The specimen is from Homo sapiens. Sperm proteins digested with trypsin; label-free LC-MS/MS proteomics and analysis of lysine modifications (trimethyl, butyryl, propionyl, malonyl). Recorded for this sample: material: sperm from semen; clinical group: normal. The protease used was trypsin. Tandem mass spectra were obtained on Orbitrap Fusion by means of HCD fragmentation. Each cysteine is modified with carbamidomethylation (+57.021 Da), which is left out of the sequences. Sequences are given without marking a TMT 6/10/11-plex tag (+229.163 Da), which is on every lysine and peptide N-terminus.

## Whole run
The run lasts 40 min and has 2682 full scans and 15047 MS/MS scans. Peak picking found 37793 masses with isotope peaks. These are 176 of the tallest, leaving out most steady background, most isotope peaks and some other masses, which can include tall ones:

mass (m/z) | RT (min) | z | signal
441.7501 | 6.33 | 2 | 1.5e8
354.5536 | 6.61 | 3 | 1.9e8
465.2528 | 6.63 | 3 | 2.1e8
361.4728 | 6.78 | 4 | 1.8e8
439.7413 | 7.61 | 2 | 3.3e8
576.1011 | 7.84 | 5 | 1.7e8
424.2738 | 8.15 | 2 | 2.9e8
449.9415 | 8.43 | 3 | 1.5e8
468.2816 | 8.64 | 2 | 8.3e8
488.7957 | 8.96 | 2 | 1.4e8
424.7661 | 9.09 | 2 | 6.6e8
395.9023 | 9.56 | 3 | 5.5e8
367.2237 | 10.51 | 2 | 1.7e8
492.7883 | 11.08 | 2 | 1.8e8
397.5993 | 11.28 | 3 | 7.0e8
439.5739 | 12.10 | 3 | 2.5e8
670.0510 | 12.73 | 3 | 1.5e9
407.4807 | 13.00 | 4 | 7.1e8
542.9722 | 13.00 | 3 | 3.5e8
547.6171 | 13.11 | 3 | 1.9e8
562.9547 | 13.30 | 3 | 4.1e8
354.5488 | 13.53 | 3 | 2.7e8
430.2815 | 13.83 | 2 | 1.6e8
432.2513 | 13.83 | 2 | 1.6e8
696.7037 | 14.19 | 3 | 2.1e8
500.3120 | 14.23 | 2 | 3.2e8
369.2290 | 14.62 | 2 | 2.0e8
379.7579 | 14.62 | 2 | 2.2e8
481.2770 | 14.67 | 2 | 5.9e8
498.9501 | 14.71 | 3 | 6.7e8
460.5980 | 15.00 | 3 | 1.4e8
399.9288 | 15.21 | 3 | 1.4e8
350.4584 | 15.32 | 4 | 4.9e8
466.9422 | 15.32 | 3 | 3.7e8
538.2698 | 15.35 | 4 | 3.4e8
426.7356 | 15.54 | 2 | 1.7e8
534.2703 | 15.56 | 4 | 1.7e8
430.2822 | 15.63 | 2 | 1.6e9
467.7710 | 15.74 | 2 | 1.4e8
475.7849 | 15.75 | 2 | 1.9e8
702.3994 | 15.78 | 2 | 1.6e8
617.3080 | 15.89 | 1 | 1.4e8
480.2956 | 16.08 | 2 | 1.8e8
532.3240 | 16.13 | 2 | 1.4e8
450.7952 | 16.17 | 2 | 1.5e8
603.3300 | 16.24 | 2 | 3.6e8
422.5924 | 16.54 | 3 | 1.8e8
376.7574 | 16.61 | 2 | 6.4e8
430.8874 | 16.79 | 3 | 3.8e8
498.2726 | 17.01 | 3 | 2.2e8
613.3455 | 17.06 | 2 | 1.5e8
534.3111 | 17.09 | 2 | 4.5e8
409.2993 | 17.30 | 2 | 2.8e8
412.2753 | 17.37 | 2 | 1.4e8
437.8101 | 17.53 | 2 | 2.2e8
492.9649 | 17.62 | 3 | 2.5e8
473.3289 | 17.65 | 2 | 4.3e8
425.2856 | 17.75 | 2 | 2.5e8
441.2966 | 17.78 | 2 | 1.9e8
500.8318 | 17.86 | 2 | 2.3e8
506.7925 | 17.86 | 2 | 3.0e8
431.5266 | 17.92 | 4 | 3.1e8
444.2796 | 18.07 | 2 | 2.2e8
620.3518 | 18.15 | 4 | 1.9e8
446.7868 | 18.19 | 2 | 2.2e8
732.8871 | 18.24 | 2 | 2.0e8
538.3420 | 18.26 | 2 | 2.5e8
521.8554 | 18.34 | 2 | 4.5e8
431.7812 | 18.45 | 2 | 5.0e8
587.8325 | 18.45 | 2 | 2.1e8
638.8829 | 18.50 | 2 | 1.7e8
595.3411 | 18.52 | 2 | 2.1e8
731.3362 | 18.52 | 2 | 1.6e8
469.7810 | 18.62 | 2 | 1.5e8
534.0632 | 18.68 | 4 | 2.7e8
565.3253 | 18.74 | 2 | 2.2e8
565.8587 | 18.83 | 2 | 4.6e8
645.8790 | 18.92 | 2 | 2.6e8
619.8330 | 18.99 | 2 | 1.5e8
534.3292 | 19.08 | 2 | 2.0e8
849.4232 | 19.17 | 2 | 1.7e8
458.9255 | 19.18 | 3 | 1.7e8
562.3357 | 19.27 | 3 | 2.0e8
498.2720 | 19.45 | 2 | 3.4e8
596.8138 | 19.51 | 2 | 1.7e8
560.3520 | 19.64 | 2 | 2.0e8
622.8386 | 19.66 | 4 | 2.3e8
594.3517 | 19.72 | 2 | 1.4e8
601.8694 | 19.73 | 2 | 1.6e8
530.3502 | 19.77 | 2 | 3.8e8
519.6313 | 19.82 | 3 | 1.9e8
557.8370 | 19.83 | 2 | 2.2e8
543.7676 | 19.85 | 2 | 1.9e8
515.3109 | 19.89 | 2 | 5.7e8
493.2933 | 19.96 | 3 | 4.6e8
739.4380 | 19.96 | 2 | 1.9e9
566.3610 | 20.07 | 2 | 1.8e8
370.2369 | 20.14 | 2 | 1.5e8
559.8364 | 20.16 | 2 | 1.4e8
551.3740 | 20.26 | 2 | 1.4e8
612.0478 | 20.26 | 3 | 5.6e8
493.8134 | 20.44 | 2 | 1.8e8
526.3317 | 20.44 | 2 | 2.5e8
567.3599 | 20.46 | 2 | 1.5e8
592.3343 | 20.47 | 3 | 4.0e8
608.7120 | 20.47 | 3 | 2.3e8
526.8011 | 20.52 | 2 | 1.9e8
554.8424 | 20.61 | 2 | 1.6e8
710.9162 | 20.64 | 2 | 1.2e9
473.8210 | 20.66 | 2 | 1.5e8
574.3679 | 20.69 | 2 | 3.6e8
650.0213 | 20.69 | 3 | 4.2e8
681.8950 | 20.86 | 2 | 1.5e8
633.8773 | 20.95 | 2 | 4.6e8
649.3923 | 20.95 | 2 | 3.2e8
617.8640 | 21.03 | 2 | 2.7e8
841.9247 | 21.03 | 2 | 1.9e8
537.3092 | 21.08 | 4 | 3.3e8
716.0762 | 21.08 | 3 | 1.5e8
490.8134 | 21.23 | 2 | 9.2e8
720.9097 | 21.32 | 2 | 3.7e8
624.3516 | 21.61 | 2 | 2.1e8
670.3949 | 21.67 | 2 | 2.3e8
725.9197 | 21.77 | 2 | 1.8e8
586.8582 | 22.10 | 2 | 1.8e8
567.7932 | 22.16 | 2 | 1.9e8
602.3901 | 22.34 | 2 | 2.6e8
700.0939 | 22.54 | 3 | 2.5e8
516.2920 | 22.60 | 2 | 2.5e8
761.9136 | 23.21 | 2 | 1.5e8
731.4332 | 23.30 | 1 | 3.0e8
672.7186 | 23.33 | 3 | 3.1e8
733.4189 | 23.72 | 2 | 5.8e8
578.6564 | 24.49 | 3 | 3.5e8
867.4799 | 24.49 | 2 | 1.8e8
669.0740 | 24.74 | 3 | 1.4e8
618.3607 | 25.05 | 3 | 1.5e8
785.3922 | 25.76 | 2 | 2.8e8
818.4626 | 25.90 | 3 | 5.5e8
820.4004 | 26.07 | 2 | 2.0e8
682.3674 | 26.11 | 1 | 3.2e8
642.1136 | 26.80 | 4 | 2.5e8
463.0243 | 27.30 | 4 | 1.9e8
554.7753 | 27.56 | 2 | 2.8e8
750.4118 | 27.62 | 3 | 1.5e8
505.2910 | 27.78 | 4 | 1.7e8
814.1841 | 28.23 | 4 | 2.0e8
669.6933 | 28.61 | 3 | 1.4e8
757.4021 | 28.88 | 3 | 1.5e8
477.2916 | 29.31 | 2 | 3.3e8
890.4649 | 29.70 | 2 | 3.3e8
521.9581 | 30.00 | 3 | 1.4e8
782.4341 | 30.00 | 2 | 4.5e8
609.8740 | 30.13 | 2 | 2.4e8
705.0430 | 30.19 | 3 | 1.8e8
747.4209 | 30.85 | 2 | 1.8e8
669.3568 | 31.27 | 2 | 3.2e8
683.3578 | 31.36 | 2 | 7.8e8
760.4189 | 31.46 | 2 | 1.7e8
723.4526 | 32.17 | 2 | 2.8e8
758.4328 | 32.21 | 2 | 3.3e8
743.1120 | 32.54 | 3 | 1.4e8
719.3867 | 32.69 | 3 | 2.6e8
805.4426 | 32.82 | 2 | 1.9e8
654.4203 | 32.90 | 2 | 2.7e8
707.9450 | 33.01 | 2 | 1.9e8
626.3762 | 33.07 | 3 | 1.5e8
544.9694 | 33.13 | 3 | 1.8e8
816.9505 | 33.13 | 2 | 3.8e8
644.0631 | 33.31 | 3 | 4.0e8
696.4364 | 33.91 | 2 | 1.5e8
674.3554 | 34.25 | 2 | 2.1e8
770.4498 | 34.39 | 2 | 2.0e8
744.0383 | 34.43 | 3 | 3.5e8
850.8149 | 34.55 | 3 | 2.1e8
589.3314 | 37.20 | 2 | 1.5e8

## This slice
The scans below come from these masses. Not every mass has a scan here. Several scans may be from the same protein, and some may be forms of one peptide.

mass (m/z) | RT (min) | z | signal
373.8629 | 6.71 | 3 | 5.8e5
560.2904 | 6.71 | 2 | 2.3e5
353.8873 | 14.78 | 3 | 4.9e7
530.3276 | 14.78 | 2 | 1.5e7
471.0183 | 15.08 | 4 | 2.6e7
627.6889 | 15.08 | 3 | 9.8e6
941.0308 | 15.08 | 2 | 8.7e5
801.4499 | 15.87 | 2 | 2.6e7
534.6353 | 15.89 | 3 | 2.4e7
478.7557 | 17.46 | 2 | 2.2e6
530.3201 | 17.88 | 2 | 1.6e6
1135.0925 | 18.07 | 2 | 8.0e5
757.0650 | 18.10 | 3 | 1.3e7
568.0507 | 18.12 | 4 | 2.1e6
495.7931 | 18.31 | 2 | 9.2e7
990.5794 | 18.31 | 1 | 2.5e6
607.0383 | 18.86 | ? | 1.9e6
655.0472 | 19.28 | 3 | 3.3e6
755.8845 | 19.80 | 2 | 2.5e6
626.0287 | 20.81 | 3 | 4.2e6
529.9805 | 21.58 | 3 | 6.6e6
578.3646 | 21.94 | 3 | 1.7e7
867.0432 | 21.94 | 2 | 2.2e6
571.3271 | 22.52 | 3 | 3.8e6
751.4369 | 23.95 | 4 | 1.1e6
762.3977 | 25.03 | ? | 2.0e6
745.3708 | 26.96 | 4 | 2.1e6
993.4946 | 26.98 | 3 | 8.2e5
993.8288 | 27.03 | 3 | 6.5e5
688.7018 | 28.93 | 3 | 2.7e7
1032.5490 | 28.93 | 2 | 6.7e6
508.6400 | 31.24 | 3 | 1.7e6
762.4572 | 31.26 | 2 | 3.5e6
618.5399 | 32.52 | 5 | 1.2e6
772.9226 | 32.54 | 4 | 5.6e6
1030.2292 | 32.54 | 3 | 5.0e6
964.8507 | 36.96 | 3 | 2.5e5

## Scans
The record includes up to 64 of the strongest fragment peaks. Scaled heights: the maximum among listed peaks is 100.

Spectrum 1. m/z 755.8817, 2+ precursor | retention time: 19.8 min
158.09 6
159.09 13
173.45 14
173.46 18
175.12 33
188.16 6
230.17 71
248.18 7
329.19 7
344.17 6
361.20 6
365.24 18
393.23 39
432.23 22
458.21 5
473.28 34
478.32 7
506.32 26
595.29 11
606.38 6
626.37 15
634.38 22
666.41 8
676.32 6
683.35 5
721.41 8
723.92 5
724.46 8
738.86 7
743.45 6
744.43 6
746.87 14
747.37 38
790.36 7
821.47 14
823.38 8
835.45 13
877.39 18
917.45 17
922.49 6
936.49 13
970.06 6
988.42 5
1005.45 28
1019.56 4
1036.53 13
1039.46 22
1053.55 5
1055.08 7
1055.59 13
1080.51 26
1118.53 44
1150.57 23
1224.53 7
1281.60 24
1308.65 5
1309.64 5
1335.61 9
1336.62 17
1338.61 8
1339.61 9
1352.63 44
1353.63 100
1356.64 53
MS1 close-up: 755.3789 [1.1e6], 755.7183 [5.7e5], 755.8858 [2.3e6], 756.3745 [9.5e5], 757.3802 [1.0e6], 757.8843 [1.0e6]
Sequence: YLQSNSNNWR, 0.99
From: E3 ubiquitin-protein ligase HUWE1 (HUWE1, Q7Z6Z7)
Identified fragments:
y1-NH3 158.09
Imm-W 159.09
y1 175.12
whole tag 230.17
y2-NH3 344.17
y2 361.20
a1 365.24
b1 393.23
y3-NH3 458.21
a2 478.32
b2 506.32
a3 606.38
b3 634.38
y5 676.32
b4 721.41
parent-H2O++ 746.87
parent-NH3++ 747.37
y6 790.36
b5 835.45
y7 877.39
b6 922.49
y8-NH3 988.42
y8 1005.45
b7 1036.53
y9 1118.53
b8 1150.57
Probable co-eluting peptide: SDYPMTDGQLR/2 at m/z 756.37, with b2 432.23, y4 473.28, b3 595.29, b5 823.38, y8 917.45, b7 1039.46, y9 1080.51, b9 1224.53

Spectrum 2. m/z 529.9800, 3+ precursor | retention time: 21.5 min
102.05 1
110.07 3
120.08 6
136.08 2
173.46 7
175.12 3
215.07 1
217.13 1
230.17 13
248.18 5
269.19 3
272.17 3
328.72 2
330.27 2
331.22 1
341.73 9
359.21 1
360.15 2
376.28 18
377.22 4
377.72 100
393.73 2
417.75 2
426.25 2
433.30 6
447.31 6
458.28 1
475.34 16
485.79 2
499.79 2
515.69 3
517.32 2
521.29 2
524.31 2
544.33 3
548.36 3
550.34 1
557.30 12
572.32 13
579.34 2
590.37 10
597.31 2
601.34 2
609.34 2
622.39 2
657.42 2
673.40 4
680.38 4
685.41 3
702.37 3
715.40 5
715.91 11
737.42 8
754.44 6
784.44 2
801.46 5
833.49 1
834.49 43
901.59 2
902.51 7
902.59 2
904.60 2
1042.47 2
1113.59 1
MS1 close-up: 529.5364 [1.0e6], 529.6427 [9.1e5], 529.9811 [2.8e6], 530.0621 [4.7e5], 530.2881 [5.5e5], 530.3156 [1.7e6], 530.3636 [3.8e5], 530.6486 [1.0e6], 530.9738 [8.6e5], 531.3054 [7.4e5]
Sequence: RPVGDPFDVK, 0.98
From: Retinaldehyde dehydrogenase 3 (ALDH1A3, P47895)
Identified fragments:
Imm-F 120.08
whole tag 230.17
int DPF 360.15
y1 376.28
b5++ 377.72
y5++ 417.75
b6++ 426.25
y2 475.34
b7++ 499.79
parent-NH3+++ 524.31
b8++ 557.30
y3 590.37
b4-NH3 622.39
b5-NH3 737.42
b5 754.44
y5 834.49
b8 1113.59

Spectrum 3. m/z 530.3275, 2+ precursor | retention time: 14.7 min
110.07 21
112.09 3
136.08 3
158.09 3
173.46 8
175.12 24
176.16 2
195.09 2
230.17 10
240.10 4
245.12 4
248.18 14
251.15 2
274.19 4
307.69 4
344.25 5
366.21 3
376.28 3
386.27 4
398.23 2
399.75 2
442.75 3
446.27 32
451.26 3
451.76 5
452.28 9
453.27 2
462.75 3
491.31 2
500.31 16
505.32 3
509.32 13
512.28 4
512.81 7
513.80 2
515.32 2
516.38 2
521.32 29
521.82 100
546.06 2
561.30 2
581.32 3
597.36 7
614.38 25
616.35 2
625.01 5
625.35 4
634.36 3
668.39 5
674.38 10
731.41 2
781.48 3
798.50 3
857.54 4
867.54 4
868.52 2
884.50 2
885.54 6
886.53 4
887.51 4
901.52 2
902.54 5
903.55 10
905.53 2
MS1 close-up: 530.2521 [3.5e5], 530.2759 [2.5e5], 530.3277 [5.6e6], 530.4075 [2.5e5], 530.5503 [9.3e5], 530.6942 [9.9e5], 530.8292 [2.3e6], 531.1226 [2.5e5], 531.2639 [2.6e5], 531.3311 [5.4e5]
Sequence: RLDALSR, 0.95
From: Retinaldehyde dehydrogenase 3 (ALDH1A3, P47895)
Identified fragments:
Imm-R-NH3 112.09
y1-NH3 158.09
y1 175.12
whole tag 230.17
y2-NH3 245.12
b1 386.27
b5++ 399.75
y4 446.27
parent-H2O++ 521.32
parent-NH3++ 521.82
y5 561.30
b3-NH3 597.36
b3 614.38
b4-NH3 668.39
y6 674.38
b5-NH3 781.48
b5 798.50
a6 857.54
b6-NH3 868.52
b6 885.54

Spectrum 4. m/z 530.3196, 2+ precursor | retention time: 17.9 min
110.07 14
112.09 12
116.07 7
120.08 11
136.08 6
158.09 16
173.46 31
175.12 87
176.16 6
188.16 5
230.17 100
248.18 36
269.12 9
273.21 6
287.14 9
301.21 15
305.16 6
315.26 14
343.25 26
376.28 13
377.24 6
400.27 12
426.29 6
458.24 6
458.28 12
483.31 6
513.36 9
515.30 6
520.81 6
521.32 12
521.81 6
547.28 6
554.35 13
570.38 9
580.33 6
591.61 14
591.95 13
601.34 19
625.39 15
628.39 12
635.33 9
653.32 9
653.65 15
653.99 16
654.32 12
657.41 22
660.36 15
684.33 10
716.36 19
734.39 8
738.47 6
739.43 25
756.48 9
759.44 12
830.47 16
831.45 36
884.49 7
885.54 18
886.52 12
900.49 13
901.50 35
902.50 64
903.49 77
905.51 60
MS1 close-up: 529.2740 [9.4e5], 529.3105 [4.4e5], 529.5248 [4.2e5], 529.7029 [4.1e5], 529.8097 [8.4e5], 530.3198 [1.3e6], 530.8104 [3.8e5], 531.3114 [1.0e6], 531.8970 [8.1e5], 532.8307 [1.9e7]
Sequence: AVLGSVER, 0.99
From: Threonine--tRNA ligase, mitochondrial (TARS2, Q9BW92)
Identified fragments:
Imm-R-NH3 112.09
y1-NH3 158.09
y1 175.12
whole tag 230.17
a1 273.21
y2-NH3 287.14
b1 301.21
b2 400.27
b3 513.36
parent-H2O++ 521.32
parent-NH3++ 521.81
y5 547.28
b4 570.38
b5 657.41
y6 660.36
b6-H2O 738.47
b6 756.48
y7 759.44
b7 885.54

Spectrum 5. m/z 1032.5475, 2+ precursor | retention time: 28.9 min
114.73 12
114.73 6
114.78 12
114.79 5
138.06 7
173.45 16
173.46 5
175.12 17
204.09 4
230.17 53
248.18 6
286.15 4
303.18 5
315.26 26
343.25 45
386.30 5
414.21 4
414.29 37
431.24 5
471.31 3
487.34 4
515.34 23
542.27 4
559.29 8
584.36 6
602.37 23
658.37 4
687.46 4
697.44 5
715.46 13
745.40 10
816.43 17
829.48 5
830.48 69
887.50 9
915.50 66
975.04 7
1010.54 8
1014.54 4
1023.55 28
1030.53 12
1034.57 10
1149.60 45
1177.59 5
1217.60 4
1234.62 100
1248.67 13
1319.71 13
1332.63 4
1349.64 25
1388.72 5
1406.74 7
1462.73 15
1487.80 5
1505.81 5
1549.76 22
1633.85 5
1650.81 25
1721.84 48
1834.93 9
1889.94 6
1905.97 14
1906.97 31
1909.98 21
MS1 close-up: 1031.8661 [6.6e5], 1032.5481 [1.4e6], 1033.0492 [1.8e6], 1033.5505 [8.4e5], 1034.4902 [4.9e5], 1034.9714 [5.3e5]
Sequence: IATSLDGFDVASVQQQR, 0.99
From: Perilipin-3 (PLIN3, O60664)
Identified fragments:
y1 175.12
whole tag 230.17
y2-NH3 286.15
y2 303.18
a1 315.26
b1 343.25
a2 386.30
y3-NH3 414.21
b2 414.29
y3 431.24
a3 487.34
b3 515.34
y4-NH3 542.27
y4 559.29
b4-H2O 584.36
b4 602.37
y5 658.37
a5 687.46
b5-H2O 697.44
b5 715.46
y6 745.40
y7 816.43
b6 830.48
b7 887.50
y8 915.50
parent-H2O++ 1023.55
y9 1030.53
b8 1034.57
b9 1149.60
y10 1177.59
y11-NH3 1217.60
y11 1234.62
b10 1248.67
b11 1319.71
y12-NH3 1332.63
y12 1349.64
b12-H2O 1388.72
b12 1406.74
y13 1462.73
b13-H2O 1487.80
b13 1505.81
y14 1549.76
y15 1650.81
y16 1721.84

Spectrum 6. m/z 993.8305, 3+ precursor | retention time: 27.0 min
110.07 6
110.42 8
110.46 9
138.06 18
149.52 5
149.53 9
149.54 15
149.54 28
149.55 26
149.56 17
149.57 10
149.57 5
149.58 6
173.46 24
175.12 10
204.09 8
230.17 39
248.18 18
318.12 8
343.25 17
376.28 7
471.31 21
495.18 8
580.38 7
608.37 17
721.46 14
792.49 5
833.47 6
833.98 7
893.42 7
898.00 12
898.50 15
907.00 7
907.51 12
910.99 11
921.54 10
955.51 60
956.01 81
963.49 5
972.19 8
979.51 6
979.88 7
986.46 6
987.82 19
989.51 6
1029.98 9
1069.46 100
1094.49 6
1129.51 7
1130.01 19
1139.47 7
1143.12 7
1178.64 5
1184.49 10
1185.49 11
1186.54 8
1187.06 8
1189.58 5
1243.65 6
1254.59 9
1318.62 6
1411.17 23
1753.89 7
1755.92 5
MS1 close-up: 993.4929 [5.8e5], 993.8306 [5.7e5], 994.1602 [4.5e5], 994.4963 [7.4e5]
Sequence: LQHLAESWGGKEN[Deamidated]GFGLAECCR via the M+1 peak, 0.90
From: E3 ubiquitin-protein ligase HUWE1 (HUWE1, Q7Z6Z7)
Identified fragments:
Imm-H 110.07
y1 175.12
whole tag 230.17
y2-NH3 318.12
b1 343.25
b2 471.31
y3 495.18
a3 580.38
b3 608.37
b4 721.46
b5 792.49
b11++ 833.47
b11++ isotope 833.98
b12++ 898.00
b12++ isotope 898.50
b6 921.54
b13++ 955.51
b13++ isotope 956.01
parent-NH3+++ 987.82
y9 1069.46
y18++ 1129.51
y18++ isotope 1130.01
y10 1184.49
y10 isotope 1185.49
y20++ 1254.59
y21++ 1318.62

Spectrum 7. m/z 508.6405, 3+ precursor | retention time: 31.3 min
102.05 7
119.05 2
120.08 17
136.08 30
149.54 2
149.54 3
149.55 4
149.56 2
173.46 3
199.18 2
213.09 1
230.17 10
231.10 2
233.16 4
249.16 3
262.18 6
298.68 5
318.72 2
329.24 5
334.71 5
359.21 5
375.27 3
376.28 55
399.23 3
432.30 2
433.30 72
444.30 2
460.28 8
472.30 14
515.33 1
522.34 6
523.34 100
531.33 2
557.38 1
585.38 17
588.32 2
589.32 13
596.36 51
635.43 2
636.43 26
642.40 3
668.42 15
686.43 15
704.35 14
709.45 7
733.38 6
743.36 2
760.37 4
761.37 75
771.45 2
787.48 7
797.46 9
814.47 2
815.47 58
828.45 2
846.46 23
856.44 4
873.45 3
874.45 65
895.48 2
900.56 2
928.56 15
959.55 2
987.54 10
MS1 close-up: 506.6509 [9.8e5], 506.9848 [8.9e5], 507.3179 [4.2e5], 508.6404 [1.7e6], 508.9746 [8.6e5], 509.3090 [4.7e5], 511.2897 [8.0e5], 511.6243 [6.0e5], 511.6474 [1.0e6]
Sequence: ELLTELYGK, 0.99
From: Phosphorylase b kinase regulatory subunit alpha, skeletal muscle isoform (PHKA1, P46020)
Identified fragments:
Imm-E 102.05
Imm-Y 136.08
int TE-H2O 213.09
whole tag 230.17
int TE 231.10
y3++ 298.68
b1 359.21
y1 376.28
y2 433.30
a2 444.30
b2 472.30
a3 557.38
b3 585.38
y3 596.36
b4-H2O 668.42
b4 686.43
y4 709.45
a5 787.48
b5-H2O 797.46
b5 815.47
a6 900.56
b6 928.56

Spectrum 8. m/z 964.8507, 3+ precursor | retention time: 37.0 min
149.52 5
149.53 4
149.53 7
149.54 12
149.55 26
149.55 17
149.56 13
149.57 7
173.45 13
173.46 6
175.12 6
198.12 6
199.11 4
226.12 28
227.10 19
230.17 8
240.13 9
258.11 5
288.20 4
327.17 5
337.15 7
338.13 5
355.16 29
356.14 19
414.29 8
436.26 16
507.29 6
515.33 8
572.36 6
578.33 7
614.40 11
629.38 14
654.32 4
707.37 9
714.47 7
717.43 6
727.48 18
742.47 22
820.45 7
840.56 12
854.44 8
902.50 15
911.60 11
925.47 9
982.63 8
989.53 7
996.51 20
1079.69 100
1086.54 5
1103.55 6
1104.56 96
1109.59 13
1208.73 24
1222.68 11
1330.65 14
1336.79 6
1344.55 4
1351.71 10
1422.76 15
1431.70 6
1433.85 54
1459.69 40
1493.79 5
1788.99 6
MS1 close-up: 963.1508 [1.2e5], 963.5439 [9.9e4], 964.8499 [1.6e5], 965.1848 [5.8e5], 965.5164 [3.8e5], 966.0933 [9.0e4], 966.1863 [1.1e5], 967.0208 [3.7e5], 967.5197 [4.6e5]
Sequence: LAGTGLCSDPEEPQEPAAIIVNLLR, 0.99
From: NLR family member X1 (NLRX1, Q86UT6)
Identified fragments:
y1 175.12
int PQ-CO 198.12
int PE-CO 199.11
int PQ 226.12
int PE 227.10
whole tag 230.17
int PAA 240.13
int QE 258.11
y2 288.20
int EPQ-H2O 337.15
int PEE-H2O 338.13
int EPQ 355.16
int PEE 356.14
b2 414.29
y4 515.33
b4 572.36
y5 614.40
b5 629.38
a6 714.47
y13++ 717.43
y6 727.48
b6 742.47
y7 840.56
b7 902.50
y8 911.60
y9 982.63
b8 989.53
y10 1079.69
b9-H2O 1086.54
b9 1104.56
y11 1208.73
b11 1330.65
y12 1336.79
a12 1431.70
y13 1433.85
b12 1459.69
y16 1788.99

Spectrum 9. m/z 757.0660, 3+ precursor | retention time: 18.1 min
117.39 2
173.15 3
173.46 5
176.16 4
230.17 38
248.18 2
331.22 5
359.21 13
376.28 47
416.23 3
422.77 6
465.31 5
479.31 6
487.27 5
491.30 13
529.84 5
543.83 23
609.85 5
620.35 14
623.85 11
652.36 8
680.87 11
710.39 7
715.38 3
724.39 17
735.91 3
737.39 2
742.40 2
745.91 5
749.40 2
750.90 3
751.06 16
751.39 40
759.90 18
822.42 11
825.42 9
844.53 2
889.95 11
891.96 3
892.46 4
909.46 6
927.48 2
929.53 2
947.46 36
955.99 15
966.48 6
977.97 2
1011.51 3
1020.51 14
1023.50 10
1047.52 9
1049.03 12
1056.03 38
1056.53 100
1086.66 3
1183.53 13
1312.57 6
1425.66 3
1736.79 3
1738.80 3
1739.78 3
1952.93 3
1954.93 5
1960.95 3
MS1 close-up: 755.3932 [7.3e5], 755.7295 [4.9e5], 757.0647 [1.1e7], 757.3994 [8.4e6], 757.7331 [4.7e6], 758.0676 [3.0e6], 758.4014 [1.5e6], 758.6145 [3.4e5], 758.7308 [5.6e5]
Sequence: EGAKLECGGSAMEDK, 0.99
From: Retinaldehyde dehydrogenase 3 (ALDH1A3, P47895)
Identified fragments:
whole tag 230.17
a1 331.22
b1 359.21
y1 376.28
b2 416.23
b4++ 422.77
b5++ 479.31
b3 487.27
y2 491.30
b6++ 543.83
y3 620.35
b7++ 623.85
b8++ 652.36
b9++ 680.87
b10-H2O++ 715.38
b10++ 724.39
b11-H2O++ 750.90
parent-H2O+++ 751.06
y4 751.39
b11++ 759.90
y5 822.42
b12++ 825.42
b4 844.53
b13++ 889.95
y12++ 891.96
y12++ isotope 892.46
y6 909.46
y13++ 927.48
b14++ 947.46
y14++ 955.99
y7 966.48
y8 1023.50
b6 1086.66
y9 1183.53
y10 1312.57
y11 1425.66

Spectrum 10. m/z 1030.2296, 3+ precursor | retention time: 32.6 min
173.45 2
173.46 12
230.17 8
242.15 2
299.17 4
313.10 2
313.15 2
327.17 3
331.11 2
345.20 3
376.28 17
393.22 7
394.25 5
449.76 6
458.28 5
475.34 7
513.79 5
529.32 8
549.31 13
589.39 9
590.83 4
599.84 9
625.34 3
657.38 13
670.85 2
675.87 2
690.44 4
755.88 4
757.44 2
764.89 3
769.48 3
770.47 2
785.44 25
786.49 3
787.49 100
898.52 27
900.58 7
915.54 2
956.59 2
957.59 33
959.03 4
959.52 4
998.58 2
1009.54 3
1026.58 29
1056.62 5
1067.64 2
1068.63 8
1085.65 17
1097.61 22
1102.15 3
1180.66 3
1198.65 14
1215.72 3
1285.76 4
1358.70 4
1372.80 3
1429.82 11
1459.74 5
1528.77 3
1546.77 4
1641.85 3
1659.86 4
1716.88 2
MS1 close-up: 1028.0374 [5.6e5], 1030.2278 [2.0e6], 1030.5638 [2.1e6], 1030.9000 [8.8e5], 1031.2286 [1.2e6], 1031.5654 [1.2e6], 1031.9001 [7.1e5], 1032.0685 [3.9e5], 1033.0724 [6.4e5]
Sequence: DIAQQLQATCTSLGSSIQGLPTNVK, 0.99
From: Perilipin-3 (PLIN3, O60664)
Identified fragments:
whole tag 230.17
int QL 242.15
int IQG 299.17
int PTN 313.15
b1 345.20
y1 376.28
y5++ 394.25
b2 458.28
y2 475.34
b3 529.32
y3 589.39
b4 657.38
y4 690.44
a5 757.44
y5-H2O 769.48
y5-NH3 770.47
b5 785.44
y5 787.49
b6 898.52
y6 900.58
y7 957.59
a7 998.58
b7 1026.58
y8-H2O 1067.64
y8-NH3 1068.63
y8 1085.65
b8 1097.61
b9-H2O 1180.66
y10 1285.76
b10 1358.70
y11 1372.80
y12 1429.82
b11 1459.74
b12-H2O 1528.77
b12 1546.77
b13-H2O 1641.85
b13 1659.86
b14 1716.88

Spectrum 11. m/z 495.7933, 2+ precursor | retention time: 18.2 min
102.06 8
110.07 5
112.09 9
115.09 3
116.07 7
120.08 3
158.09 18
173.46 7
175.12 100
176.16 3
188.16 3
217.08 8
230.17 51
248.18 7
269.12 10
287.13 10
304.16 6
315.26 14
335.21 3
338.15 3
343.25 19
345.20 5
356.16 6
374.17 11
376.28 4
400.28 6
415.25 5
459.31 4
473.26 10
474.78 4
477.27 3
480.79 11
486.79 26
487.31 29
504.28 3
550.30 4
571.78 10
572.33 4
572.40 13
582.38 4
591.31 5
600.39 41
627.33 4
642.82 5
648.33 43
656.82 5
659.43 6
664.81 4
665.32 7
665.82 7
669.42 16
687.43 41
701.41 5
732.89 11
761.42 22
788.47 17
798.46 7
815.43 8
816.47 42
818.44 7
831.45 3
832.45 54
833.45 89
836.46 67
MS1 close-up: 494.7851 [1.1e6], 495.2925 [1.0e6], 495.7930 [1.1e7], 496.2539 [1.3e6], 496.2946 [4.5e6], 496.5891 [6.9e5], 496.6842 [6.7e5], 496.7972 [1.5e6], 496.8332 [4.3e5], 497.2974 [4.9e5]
Sequence: LGSLSER, 0.99
From: Perilipin-3 (PLIN3, O60664)
Identified fragments:
Imm-E 102.06
Imm-R-NH3 112.09
y1-NH3 158.09
y1 175.12
int SE 217.08
whole tag 230.17
y2-NH3 287.13
y2 304.16
a1 315.26
b1 343.25
y3-NH3 374.17
b2 400.28
a3 459.31
parent-H2O++ 486.79
b3 487.31
y4 504.28
a4 572.40
b4-H2O 582.38
y5 591.31
b4 600.39
y6 648.33
a5 659.43
b5-H2O 669.42
b5 687.43
a6 788.47
b6-H2O 798.46
b6 816.47

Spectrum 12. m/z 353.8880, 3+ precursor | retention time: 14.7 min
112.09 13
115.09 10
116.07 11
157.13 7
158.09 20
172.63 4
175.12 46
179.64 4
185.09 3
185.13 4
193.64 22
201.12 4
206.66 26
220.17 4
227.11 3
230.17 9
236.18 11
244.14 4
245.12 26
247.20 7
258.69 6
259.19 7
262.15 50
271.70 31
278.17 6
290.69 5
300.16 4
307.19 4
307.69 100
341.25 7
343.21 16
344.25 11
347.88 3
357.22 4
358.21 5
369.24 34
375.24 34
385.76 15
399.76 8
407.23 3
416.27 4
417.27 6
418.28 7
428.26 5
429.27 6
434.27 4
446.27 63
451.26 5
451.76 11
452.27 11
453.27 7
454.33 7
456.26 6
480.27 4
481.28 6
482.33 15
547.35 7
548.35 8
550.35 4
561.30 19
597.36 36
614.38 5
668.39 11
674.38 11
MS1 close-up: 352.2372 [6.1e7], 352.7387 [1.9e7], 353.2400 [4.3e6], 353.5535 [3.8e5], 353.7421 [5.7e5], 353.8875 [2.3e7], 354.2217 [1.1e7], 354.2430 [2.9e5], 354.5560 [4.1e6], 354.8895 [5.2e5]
Same neutral mass as scan 3, at another charge and at about the same time. The peaks in common include scan 3's b3, b5++, y1, y4, y5 and y6.
Sequence: RLDALSR, 0.99
From: Retinaldehyde dehydrogenase 3 (ALDH1A3, P47895)
Identified fragments:
Imm-R-NH3 112.09
int AL-CO 157.13
y1-NH3 158.09
y1 175.12
int AL 185.13
b1++ 193.64
int LS 201.12
whole tag 230.17
y2-H2O 244.14
y2-NH3 245.12
y2 262.15
int LDA 300.16
b3++ 307.69
b4++ 343.21
parent-H2O+++ 347.88
y3-H2O 357.22
y3-NH3 358.21
y3 375.24
b5++ 399.76
y4-H2O 428.26
b6-H2O++ 434.27
y4 446.27
b2-NH3 482.33
y5 561.30
b3-NH3 597.36
b3 614.38
b4-NH3 668.39
y6 674.38

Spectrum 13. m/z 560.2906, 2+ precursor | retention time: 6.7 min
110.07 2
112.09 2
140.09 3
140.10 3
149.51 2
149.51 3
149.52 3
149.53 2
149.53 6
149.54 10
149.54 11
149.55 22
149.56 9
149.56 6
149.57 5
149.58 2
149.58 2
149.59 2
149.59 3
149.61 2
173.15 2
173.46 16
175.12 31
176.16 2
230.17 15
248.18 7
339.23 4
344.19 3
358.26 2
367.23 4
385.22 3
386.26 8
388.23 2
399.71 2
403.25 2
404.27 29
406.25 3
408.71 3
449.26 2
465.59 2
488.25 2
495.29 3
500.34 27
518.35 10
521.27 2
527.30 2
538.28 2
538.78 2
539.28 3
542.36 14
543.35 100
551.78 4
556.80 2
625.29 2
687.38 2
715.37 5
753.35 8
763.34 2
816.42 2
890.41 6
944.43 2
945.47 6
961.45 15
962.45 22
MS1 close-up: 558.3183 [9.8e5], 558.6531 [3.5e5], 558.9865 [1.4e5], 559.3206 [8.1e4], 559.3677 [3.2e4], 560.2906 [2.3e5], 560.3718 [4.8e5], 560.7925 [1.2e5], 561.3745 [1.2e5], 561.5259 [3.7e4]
Sequence: HQGYTER, 0.90
From: Ufm1-specific protease 2 (UFSP2, Q9NUQ7)
Identified fragments:
Imm-H 110.07
Imm-R-NH3 112.09
y1 175.12
whole tag 230.17
a1 339.23
b1 367.23
b5-H2O++ 399.71
b5++ 408.71
b2 495.29
parent-NH3++ 551.78
y5 625.29
a4 687.38
b4 715.37
y6 753.35
b5 816.42
b6 945.47

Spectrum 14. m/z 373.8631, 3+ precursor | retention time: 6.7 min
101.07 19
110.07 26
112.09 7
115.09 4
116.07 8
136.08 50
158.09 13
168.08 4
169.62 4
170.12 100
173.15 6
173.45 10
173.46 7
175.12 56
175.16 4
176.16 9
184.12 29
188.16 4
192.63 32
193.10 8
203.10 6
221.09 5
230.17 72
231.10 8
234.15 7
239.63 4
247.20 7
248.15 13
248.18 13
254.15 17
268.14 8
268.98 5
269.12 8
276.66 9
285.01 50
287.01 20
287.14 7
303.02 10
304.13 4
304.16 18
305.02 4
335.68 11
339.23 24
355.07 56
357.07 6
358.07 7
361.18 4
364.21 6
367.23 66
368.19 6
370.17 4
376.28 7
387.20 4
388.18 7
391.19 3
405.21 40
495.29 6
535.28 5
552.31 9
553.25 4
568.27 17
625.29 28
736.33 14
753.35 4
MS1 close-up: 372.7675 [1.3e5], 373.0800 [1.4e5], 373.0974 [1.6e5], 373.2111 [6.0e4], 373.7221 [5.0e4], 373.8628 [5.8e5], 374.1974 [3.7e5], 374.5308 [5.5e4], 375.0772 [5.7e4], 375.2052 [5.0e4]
Same neutral mass as scan 13, at another charge and at about the same time. Recurring here: that scan's b1, b2, y1, y5 and y6.
Sequence: HQGYTER, 0.99
From: Ufm1-specific protease 2 (UFSP2, Q9NUQ7)
Identified fragments:
Imm-Q 101.07
Imm-H 110.07
Imm-R-NH3 112.09
Imm-Y 136.08
y1-NH3 158.09
y1 175.12
b1++ 184.12
int GY-CO 193.10
int TE-CO 203.10
int GY 221.09
whole tag 230.17
int TE 231.10
b2-NH3++ 239.63
b2++ 248.15
b3-NH3++ 268.14
b3++ 276.66
y2-NH3 287.14
y2 304.16
a1 339.23
b1 367.23
parent-NH3+++ 368.19
y3-H2O 387.20
y3-NH3 388.18
y3 405.21
b2 495.29
b3-NH3 535.28
b3 552.31
y4 568.27
y5 625.29
y6-NH3 736.33
y6 753.35

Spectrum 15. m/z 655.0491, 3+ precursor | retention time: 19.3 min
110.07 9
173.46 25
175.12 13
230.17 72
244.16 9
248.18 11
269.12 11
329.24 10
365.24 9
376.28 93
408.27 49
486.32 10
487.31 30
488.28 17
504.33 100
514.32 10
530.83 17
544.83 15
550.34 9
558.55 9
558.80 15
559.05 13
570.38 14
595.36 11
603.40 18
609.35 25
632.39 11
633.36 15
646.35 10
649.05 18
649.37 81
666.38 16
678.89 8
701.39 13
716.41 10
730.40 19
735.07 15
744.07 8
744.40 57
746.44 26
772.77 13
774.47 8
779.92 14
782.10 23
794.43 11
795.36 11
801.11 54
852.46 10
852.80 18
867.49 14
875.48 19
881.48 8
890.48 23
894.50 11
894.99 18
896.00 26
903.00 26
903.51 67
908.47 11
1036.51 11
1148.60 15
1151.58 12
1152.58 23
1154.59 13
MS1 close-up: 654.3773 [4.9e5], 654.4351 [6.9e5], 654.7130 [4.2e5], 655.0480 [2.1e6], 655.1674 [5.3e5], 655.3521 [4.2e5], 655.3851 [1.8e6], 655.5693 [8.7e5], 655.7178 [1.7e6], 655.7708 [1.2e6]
Sequence: LKDCLENQQK, 0.99
From: POC1 centriolar protein homolog B (POC1B, Q8TC44)
Identified fragments:
whole tag 230.17
y2-NH3++ 244.16
y1 376.28
b3++ 408.27
y2-H2O 486.32
y2-NH3 487.31
y2 504.33
b5++ 544.83
b6++ 609.35
y3 632.39
parent-H2O+++ 649.05
parent-NH3+++ 649.37
b7++ 666.38
b8++ 730.40
y4 746.44
b9++ 794.43
y5 875.48
y7 1148.60

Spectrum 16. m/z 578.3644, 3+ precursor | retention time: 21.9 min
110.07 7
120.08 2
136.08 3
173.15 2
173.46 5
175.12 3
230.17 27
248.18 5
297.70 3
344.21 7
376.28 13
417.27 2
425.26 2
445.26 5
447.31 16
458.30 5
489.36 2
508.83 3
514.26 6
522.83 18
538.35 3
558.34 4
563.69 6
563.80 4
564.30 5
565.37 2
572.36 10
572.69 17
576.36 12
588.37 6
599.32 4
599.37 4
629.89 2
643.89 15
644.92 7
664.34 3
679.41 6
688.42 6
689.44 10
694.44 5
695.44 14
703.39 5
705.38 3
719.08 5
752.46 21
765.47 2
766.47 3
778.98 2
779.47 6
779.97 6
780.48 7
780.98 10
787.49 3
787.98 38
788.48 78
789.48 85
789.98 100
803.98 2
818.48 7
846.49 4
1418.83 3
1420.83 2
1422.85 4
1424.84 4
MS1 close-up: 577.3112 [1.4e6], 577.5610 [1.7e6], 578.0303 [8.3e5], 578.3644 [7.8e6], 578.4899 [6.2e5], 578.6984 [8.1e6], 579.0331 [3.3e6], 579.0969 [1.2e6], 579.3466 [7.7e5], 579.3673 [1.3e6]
Sequence: NTLKELEAK, 0.99
From: Geranylgeranyl pyrophosphate synthase (GGPS1, O95749)
Identified fragments:
whole tag 230.17
b1 344.21
y1 376.28
a2 417.27
b2 445.26
y2 447.31
b4++ 458.30
b5++ 522.83
b3 558.34
parent-H2O+++ 572.36
parent-NH3+++ 572.69
y3 576.36
y6++ 588.37
b7++ 643.89
y7++ 644.92
b8++ 679.41
y4 689.44
y8++ 695.44
y5 818.48

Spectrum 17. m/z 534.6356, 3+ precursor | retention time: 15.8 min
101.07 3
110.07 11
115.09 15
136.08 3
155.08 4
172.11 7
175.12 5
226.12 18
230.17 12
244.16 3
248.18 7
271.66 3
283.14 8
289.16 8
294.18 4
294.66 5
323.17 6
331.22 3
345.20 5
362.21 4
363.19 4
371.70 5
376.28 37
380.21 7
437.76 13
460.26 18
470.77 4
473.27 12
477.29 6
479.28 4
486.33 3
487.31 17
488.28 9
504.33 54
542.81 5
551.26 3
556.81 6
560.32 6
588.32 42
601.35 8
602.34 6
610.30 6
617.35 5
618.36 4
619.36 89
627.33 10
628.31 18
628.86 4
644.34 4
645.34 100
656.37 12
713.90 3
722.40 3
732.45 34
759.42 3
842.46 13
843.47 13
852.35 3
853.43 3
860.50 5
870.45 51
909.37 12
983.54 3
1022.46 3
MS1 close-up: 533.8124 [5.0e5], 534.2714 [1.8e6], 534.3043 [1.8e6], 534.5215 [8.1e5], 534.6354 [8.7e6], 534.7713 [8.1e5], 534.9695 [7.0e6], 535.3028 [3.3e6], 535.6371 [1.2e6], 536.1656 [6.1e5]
Sequence: TEQGPQIDQK, 0.99
From: Retinaldehyde dehydrogenase 3 (ALDH1A3, P47895)
Identified fragments:
Imm-Q 101.07
int GP 155.08
int PQ 226.12
whole tag 230.17
y2-NH3++ 244.16
int QGP 283.14
b1 331.22
y1 376.28
b2 460.26
y6-NH3++ 470.77
y6++ 479.28
y2-H2O 486.33
y2-NH3 487.31
y2 504.33
a3 560.32
b3 588.32
y3-H2O 601.35
y3-NH3 602.34
a4 617.35
y3 619.36
b4-H2O 627.33
b4-NH3 628.31
b4 645.34
y4 732.45
a6 842.46
y5-NH3 843.47
b6-NH3 853.43
y5 860.50
b6 870.45
b7 983.54

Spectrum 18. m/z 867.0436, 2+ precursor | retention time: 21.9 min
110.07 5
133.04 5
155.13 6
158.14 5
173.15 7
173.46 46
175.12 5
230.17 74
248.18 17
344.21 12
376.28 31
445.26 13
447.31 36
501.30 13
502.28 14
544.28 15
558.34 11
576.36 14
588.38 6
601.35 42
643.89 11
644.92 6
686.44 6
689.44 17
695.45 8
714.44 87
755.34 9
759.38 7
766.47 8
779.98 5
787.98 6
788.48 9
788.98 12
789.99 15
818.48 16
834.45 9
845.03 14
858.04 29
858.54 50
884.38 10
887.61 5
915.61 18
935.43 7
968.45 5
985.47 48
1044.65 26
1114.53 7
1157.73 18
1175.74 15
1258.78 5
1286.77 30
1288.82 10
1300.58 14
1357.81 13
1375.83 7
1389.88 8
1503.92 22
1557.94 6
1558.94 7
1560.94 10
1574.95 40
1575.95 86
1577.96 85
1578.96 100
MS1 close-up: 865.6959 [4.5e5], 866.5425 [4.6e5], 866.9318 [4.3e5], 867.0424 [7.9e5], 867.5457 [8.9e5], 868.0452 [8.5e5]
The same neutral mass as scan 16, at another charge and at about the same time. The peaks in common include that scan's y1, y2, y3, y4, y5, y6++, y7++ and y8++.
Sequence: NTLKELEAK, 0.99
From: Geranylgeranyl pyrophosphate synthase (GGPS1, O95749)
Identified fragments:
whole tag 230.17
b1 344.21
y1 376.28
b2 445.26
y2 447.31
b3 558.34
y3 576.36
y6++ 588.38
b7++ 643.89
y7++ 644.92
y8-H2O++ 686.44
y4 689.44
y8++ 695.45
y5 818.48
parent-H2O++ 858.04
parent-NH3++ 858.54
a4 887.61
b4 915.61
b5 1044.65
b6 1157.73
y6 1175.74
a7 1258.78
b7 1286.77
y7 1288.82
b8 1357.81
y8 1389.88

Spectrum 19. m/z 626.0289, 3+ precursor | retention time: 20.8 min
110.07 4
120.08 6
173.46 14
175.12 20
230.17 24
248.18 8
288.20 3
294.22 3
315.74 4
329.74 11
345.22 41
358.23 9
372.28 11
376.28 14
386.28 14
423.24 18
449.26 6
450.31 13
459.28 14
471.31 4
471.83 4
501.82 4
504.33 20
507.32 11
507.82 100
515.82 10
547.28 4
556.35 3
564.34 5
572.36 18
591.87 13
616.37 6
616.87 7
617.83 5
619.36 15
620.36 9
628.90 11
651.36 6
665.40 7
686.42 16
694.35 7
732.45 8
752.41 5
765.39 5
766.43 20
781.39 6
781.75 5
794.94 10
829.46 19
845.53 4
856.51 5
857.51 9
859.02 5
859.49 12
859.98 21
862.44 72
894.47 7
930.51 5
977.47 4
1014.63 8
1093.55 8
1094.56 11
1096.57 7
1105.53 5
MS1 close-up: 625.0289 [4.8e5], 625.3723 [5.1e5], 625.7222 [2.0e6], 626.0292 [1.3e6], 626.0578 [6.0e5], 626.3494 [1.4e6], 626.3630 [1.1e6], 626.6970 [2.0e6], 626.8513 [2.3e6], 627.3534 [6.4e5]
Sequence: KAIQDPAFSDGIR, 0.99
From: E3 ubiquitin-protein ligase HUWE1 (HUWE1, Q7Z6Z7)
Identified fragments:
Imm-F 120.08
y1 175.12
whole tag 230.17
y2 288.20
b1++ 294.22
b2++ 329.74
y3 345.22
b3++ 386.28
b4++ 450.31
b5++ 507.82
y5 547.28
b6++ 556.35
b7++ 591.87
parent-NH3+++ 620.36
b8++ 665.40
y6 694.35
y7 765.39
b10++ 766.43
b11++ 794.94
y8 862.44
y9 977.47
b5 1014.63
y10 1105.53

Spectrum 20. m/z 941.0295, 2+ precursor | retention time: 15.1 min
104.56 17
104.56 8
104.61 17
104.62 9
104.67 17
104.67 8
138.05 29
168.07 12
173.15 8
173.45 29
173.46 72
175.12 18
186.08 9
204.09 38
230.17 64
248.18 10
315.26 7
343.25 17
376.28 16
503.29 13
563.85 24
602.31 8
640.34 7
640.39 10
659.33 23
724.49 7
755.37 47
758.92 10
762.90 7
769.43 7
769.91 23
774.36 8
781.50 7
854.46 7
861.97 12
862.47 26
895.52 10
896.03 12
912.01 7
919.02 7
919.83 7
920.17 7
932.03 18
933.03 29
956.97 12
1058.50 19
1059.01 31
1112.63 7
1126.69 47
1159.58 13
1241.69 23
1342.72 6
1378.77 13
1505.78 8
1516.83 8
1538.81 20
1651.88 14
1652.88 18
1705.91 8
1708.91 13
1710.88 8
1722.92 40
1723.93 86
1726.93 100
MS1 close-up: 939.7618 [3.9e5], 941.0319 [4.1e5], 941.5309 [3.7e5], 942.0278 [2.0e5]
Sequence: LCHDKETYK, 0.99
From: Integral membrane protein 2B (ITM2B, Q9Y287)
Identified fragments:
whole tag 230.17
a1 315.26
b1 343.25
y1 376.28
b2 503.29
y5++ 563.85
b3 640.34
y3 640.39
b4 755.37
y4 769.43
y8++ 769.91
parent-H2O++ 932.03
b5 1112.63
y5 1126.69
b7 1342.72
y7 1378.77
b8 1505.78
y8 1538.81

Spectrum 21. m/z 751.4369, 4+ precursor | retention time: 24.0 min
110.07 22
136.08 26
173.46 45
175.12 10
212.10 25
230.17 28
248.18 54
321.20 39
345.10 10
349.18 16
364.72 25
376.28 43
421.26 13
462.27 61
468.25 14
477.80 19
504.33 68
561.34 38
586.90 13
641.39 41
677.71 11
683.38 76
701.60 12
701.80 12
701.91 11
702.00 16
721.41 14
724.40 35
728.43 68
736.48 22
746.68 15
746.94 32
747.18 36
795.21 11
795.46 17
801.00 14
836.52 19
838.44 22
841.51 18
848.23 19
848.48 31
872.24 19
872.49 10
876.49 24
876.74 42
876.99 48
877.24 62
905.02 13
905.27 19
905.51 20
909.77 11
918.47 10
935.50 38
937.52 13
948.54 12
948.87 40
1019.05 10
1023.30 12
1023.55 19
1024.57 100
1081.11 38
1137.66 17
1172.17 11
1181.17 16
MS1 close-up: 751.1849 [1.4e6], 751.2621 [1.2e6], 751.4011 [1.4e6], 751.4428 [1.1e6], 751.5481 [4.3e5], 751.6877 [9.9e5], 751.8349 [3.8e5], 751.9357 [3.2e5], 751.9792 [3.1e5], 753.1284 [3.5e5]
Sequence: KKVEALDEACTDLLSHQK via the M+1 peak, 0.99
From: Phosphorylase b kinase regulatory subunit alpha, skeletal muscle isoform (PHKA1, P46020)
Identified fragments:
Imm-H 110.07
whole tag 230.17
y3++ 321.20
y4++ 364.72
y1 376.28
y5++ 421.26
y6++ 477.80
y2 504.33
b4++ 586.90
y3 641.39
b12+++ 683.38
y4 728.43
b7++ 736.48
parent-H2O++++ 746.68
parent-NH3++++ 746.94
parent-NH3++++ isotope 747.18
b8++ 801.00
b9++ 836.52
y5 841.51
b12++ 1024.57
b13++ 1081.11
b14++ 1137.66
b15-H2O++ 1172.17
b15++ 1181.17

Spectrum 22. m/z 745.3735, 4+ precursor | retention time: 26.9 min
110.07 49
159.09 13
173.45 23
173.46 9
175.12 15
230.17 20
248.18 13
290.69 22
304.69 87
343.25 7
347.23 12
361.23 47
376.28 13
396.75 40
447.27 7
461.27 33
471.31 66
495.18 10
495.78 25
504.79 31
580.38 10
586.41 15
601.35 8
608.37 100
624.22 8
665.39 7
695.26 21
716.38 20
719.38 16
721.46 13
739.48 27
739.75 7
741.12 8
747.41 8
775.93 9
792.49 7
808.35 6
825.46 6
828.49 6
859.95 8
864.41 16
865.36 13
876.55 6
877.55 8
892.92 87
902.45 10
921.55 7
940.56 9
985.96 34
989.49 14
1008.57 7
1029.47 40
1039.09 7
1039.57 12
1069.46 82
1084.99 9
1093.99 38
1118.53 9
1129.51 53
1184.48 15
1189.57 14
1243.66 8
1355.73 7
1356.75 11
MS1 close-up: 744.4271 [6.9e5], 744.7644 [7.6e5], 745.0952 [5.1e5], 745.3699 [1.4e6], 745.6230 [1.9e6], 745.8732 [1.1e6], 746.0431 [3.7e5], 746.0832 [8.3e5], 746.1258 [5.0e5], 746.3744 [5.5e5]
Sequence: LQHLAESWGGKEN[Deamidated]GFGLAECCR, 0.99
From: E3 ubiquitin-protein ligase HUWE1 (HUWE1, Q7Z6Z7)
Identified fragments:
Imm-H 110.07
Imm-W 159.09
y1 175.12
whole tag 230.17
b3++ 304.69
b1 343.25
b4++ 361.23
b5++ 396.75
b6++ 461.27
b2 471.31
y3 495.18
b7-H2O++ 495.78
b7++ 504.79
a3 580.38
int GGKE 601.35
b3 608.37
y4 624.22
y5 695.26
b4 721.46
parent-NH3++++ 741.12
b5 792.49
y6 808.35
y13++ 864.41
y14++ 892.92
y15++ 985.96
b7 1008.57
y16++ 1029.47
y9 1069.46
y17-H2O++ 1084.99
y17++ 1093.99
y18++ 1129.51
y10 1184.48

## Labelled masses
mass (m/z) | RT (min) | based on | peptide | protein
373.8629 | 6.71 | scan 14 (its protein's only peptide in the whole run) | HQGYTER | UFSP2 (rests on one peptide)
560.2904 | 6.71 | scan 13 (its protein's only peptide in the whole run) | HQGYTER | UFSP2 (rests on one peptide)
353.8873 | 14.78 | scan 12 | RLDALSR | ALDH1A3
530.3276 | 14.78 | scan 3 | RLDALSR | ALDH1A3
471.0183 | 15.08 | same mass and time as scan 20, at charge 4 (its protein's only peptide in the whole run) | LCHDKETYK | ITM2B (rests on one peptide)
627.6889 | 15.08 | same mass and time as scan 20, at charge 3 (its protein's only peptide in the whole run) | LCHDKETYK | ITM2B (rests on one peptide)
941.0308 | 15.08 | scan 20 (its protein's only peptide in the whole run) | LCHDKETYK | ITM2B (rests on one peptide)
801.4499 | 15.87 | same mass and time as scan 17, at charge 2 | TEQGPQIDQK | ALDH1A3
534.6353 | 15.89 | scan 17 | TEQGPQIDQK | ALDH1A3
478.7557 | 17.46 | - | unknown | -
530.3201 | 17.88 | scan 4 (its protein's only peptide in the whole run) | AVLGSVER | TARS2 (rests on one peptide)
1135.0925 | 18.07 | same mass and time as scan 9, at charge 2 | EGAKLECGGSAMEDK | ALDH1A3
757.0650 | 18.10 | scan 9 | EGAKLECGGSAMEDK | ALDH1A3
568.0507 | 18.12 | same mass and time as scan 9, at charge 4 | EGAKLECGGSAMEDK | ALDH1A3
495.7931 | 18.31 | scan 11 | LGSLSER | PLIN3
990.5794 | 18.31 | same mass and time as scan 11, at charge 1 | LGSLSER | PLIN3
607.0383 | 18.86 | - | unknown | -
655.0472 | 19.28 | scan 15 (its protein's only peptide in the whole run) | LKDCLENQQK | POC1B (rests on one peptide)
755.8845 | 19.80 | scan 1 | YLQSNSNNWR | HUWE1
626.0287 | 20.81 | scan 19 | KAIQDPAFSDGIR | HUWE1
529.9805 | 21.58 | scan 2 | RPVGDPFDVK | ALDH1A3
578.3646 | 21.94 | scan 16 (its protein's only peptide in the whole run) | NTLKELEAK | GGPS1 (rests on one peptide)
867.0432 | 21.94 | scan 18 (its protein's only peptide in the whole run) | NTLKELEAK | GGPS1 (rests on one peptide)
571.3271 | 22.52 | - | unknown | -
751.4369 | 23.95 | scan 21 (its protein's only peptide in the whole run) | KKVEALDEACTDLLSHQK via the M+1 peak | PHKA1 (rests on one peptide)
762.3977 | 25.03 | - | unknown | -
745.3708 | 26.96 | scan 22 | LQHLAESWGGKEN[Deamidated]GFGLAECCR | HUWE1
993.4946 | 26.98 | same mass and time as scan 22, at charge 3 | LQHLAESWGGKEN[Deamidated]GFGLAECCR | HUWE1
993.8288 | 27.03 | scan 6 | LQHLAESWGGKEN[Deamidated]GFGLAECCR via the M+1 peak | HUWE1
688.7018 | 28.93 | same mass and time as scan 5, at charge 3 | IATSLDGFDVASVQQQR | PLIN3
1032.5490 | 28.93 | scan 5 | IATSLDGFDVASVQQQR | PLIN3
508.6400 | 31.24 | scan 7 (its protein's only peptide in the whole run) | ELLTELYGK | PHKA1 (rests on one peptide)
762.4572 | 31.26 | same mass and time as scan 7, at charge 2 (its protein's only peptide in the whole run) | ELLTELYGK | PHKA1 (rests on one peptide)
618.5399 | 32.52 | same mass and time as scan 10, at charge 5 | DIAQQLQATCTSLGSSIQGLPTNVK | PLIN3
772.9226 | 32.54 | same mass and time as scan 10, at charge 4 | DIAQQLQATCTSLGSSIQGLPTNVK | PLIN3
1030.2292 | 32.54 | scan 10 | DIAQQLQATCTSLGSSIQGLPTNVK | PLIN3
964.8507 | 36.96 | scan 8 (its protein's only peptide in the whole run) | LAGTGLCSDPEEPQEPAAIIVNLLR | NLRX1 (rests on one peptide)

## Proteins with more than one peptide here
- Scans 1, 6, 19 and 22: 3 peptides of E3 ubiquitin-protein ligase HUWE1 (HUWE1, Q7Z6Z7). These scans cover residues 163-184, 517-529 and 1609-1618 of its 4374 residues.
- Scans 2, 3, 9, 12 and 17: 4 peptides of Retinaldehyde dehydrogenase 3 (ALDH1A3, P47895). These scans cover residues 90-96, 341-360 and 375-389 of its 512 residues.
- Scans 5, 10 and 11: 3 peptides of Perilipin-3 (PLIN3, O60664). These scans cover residues 214-230, 239-245 and 332-356 of its 434 residues.
- Scans 7 and 21: 2 peptides of Phosphorylase b kinase regulatory subunit alpha, skeletal muscle isoform (PHKA1, P46020). These scans cover residues 808-816 and 835-852 of its 1223 residues.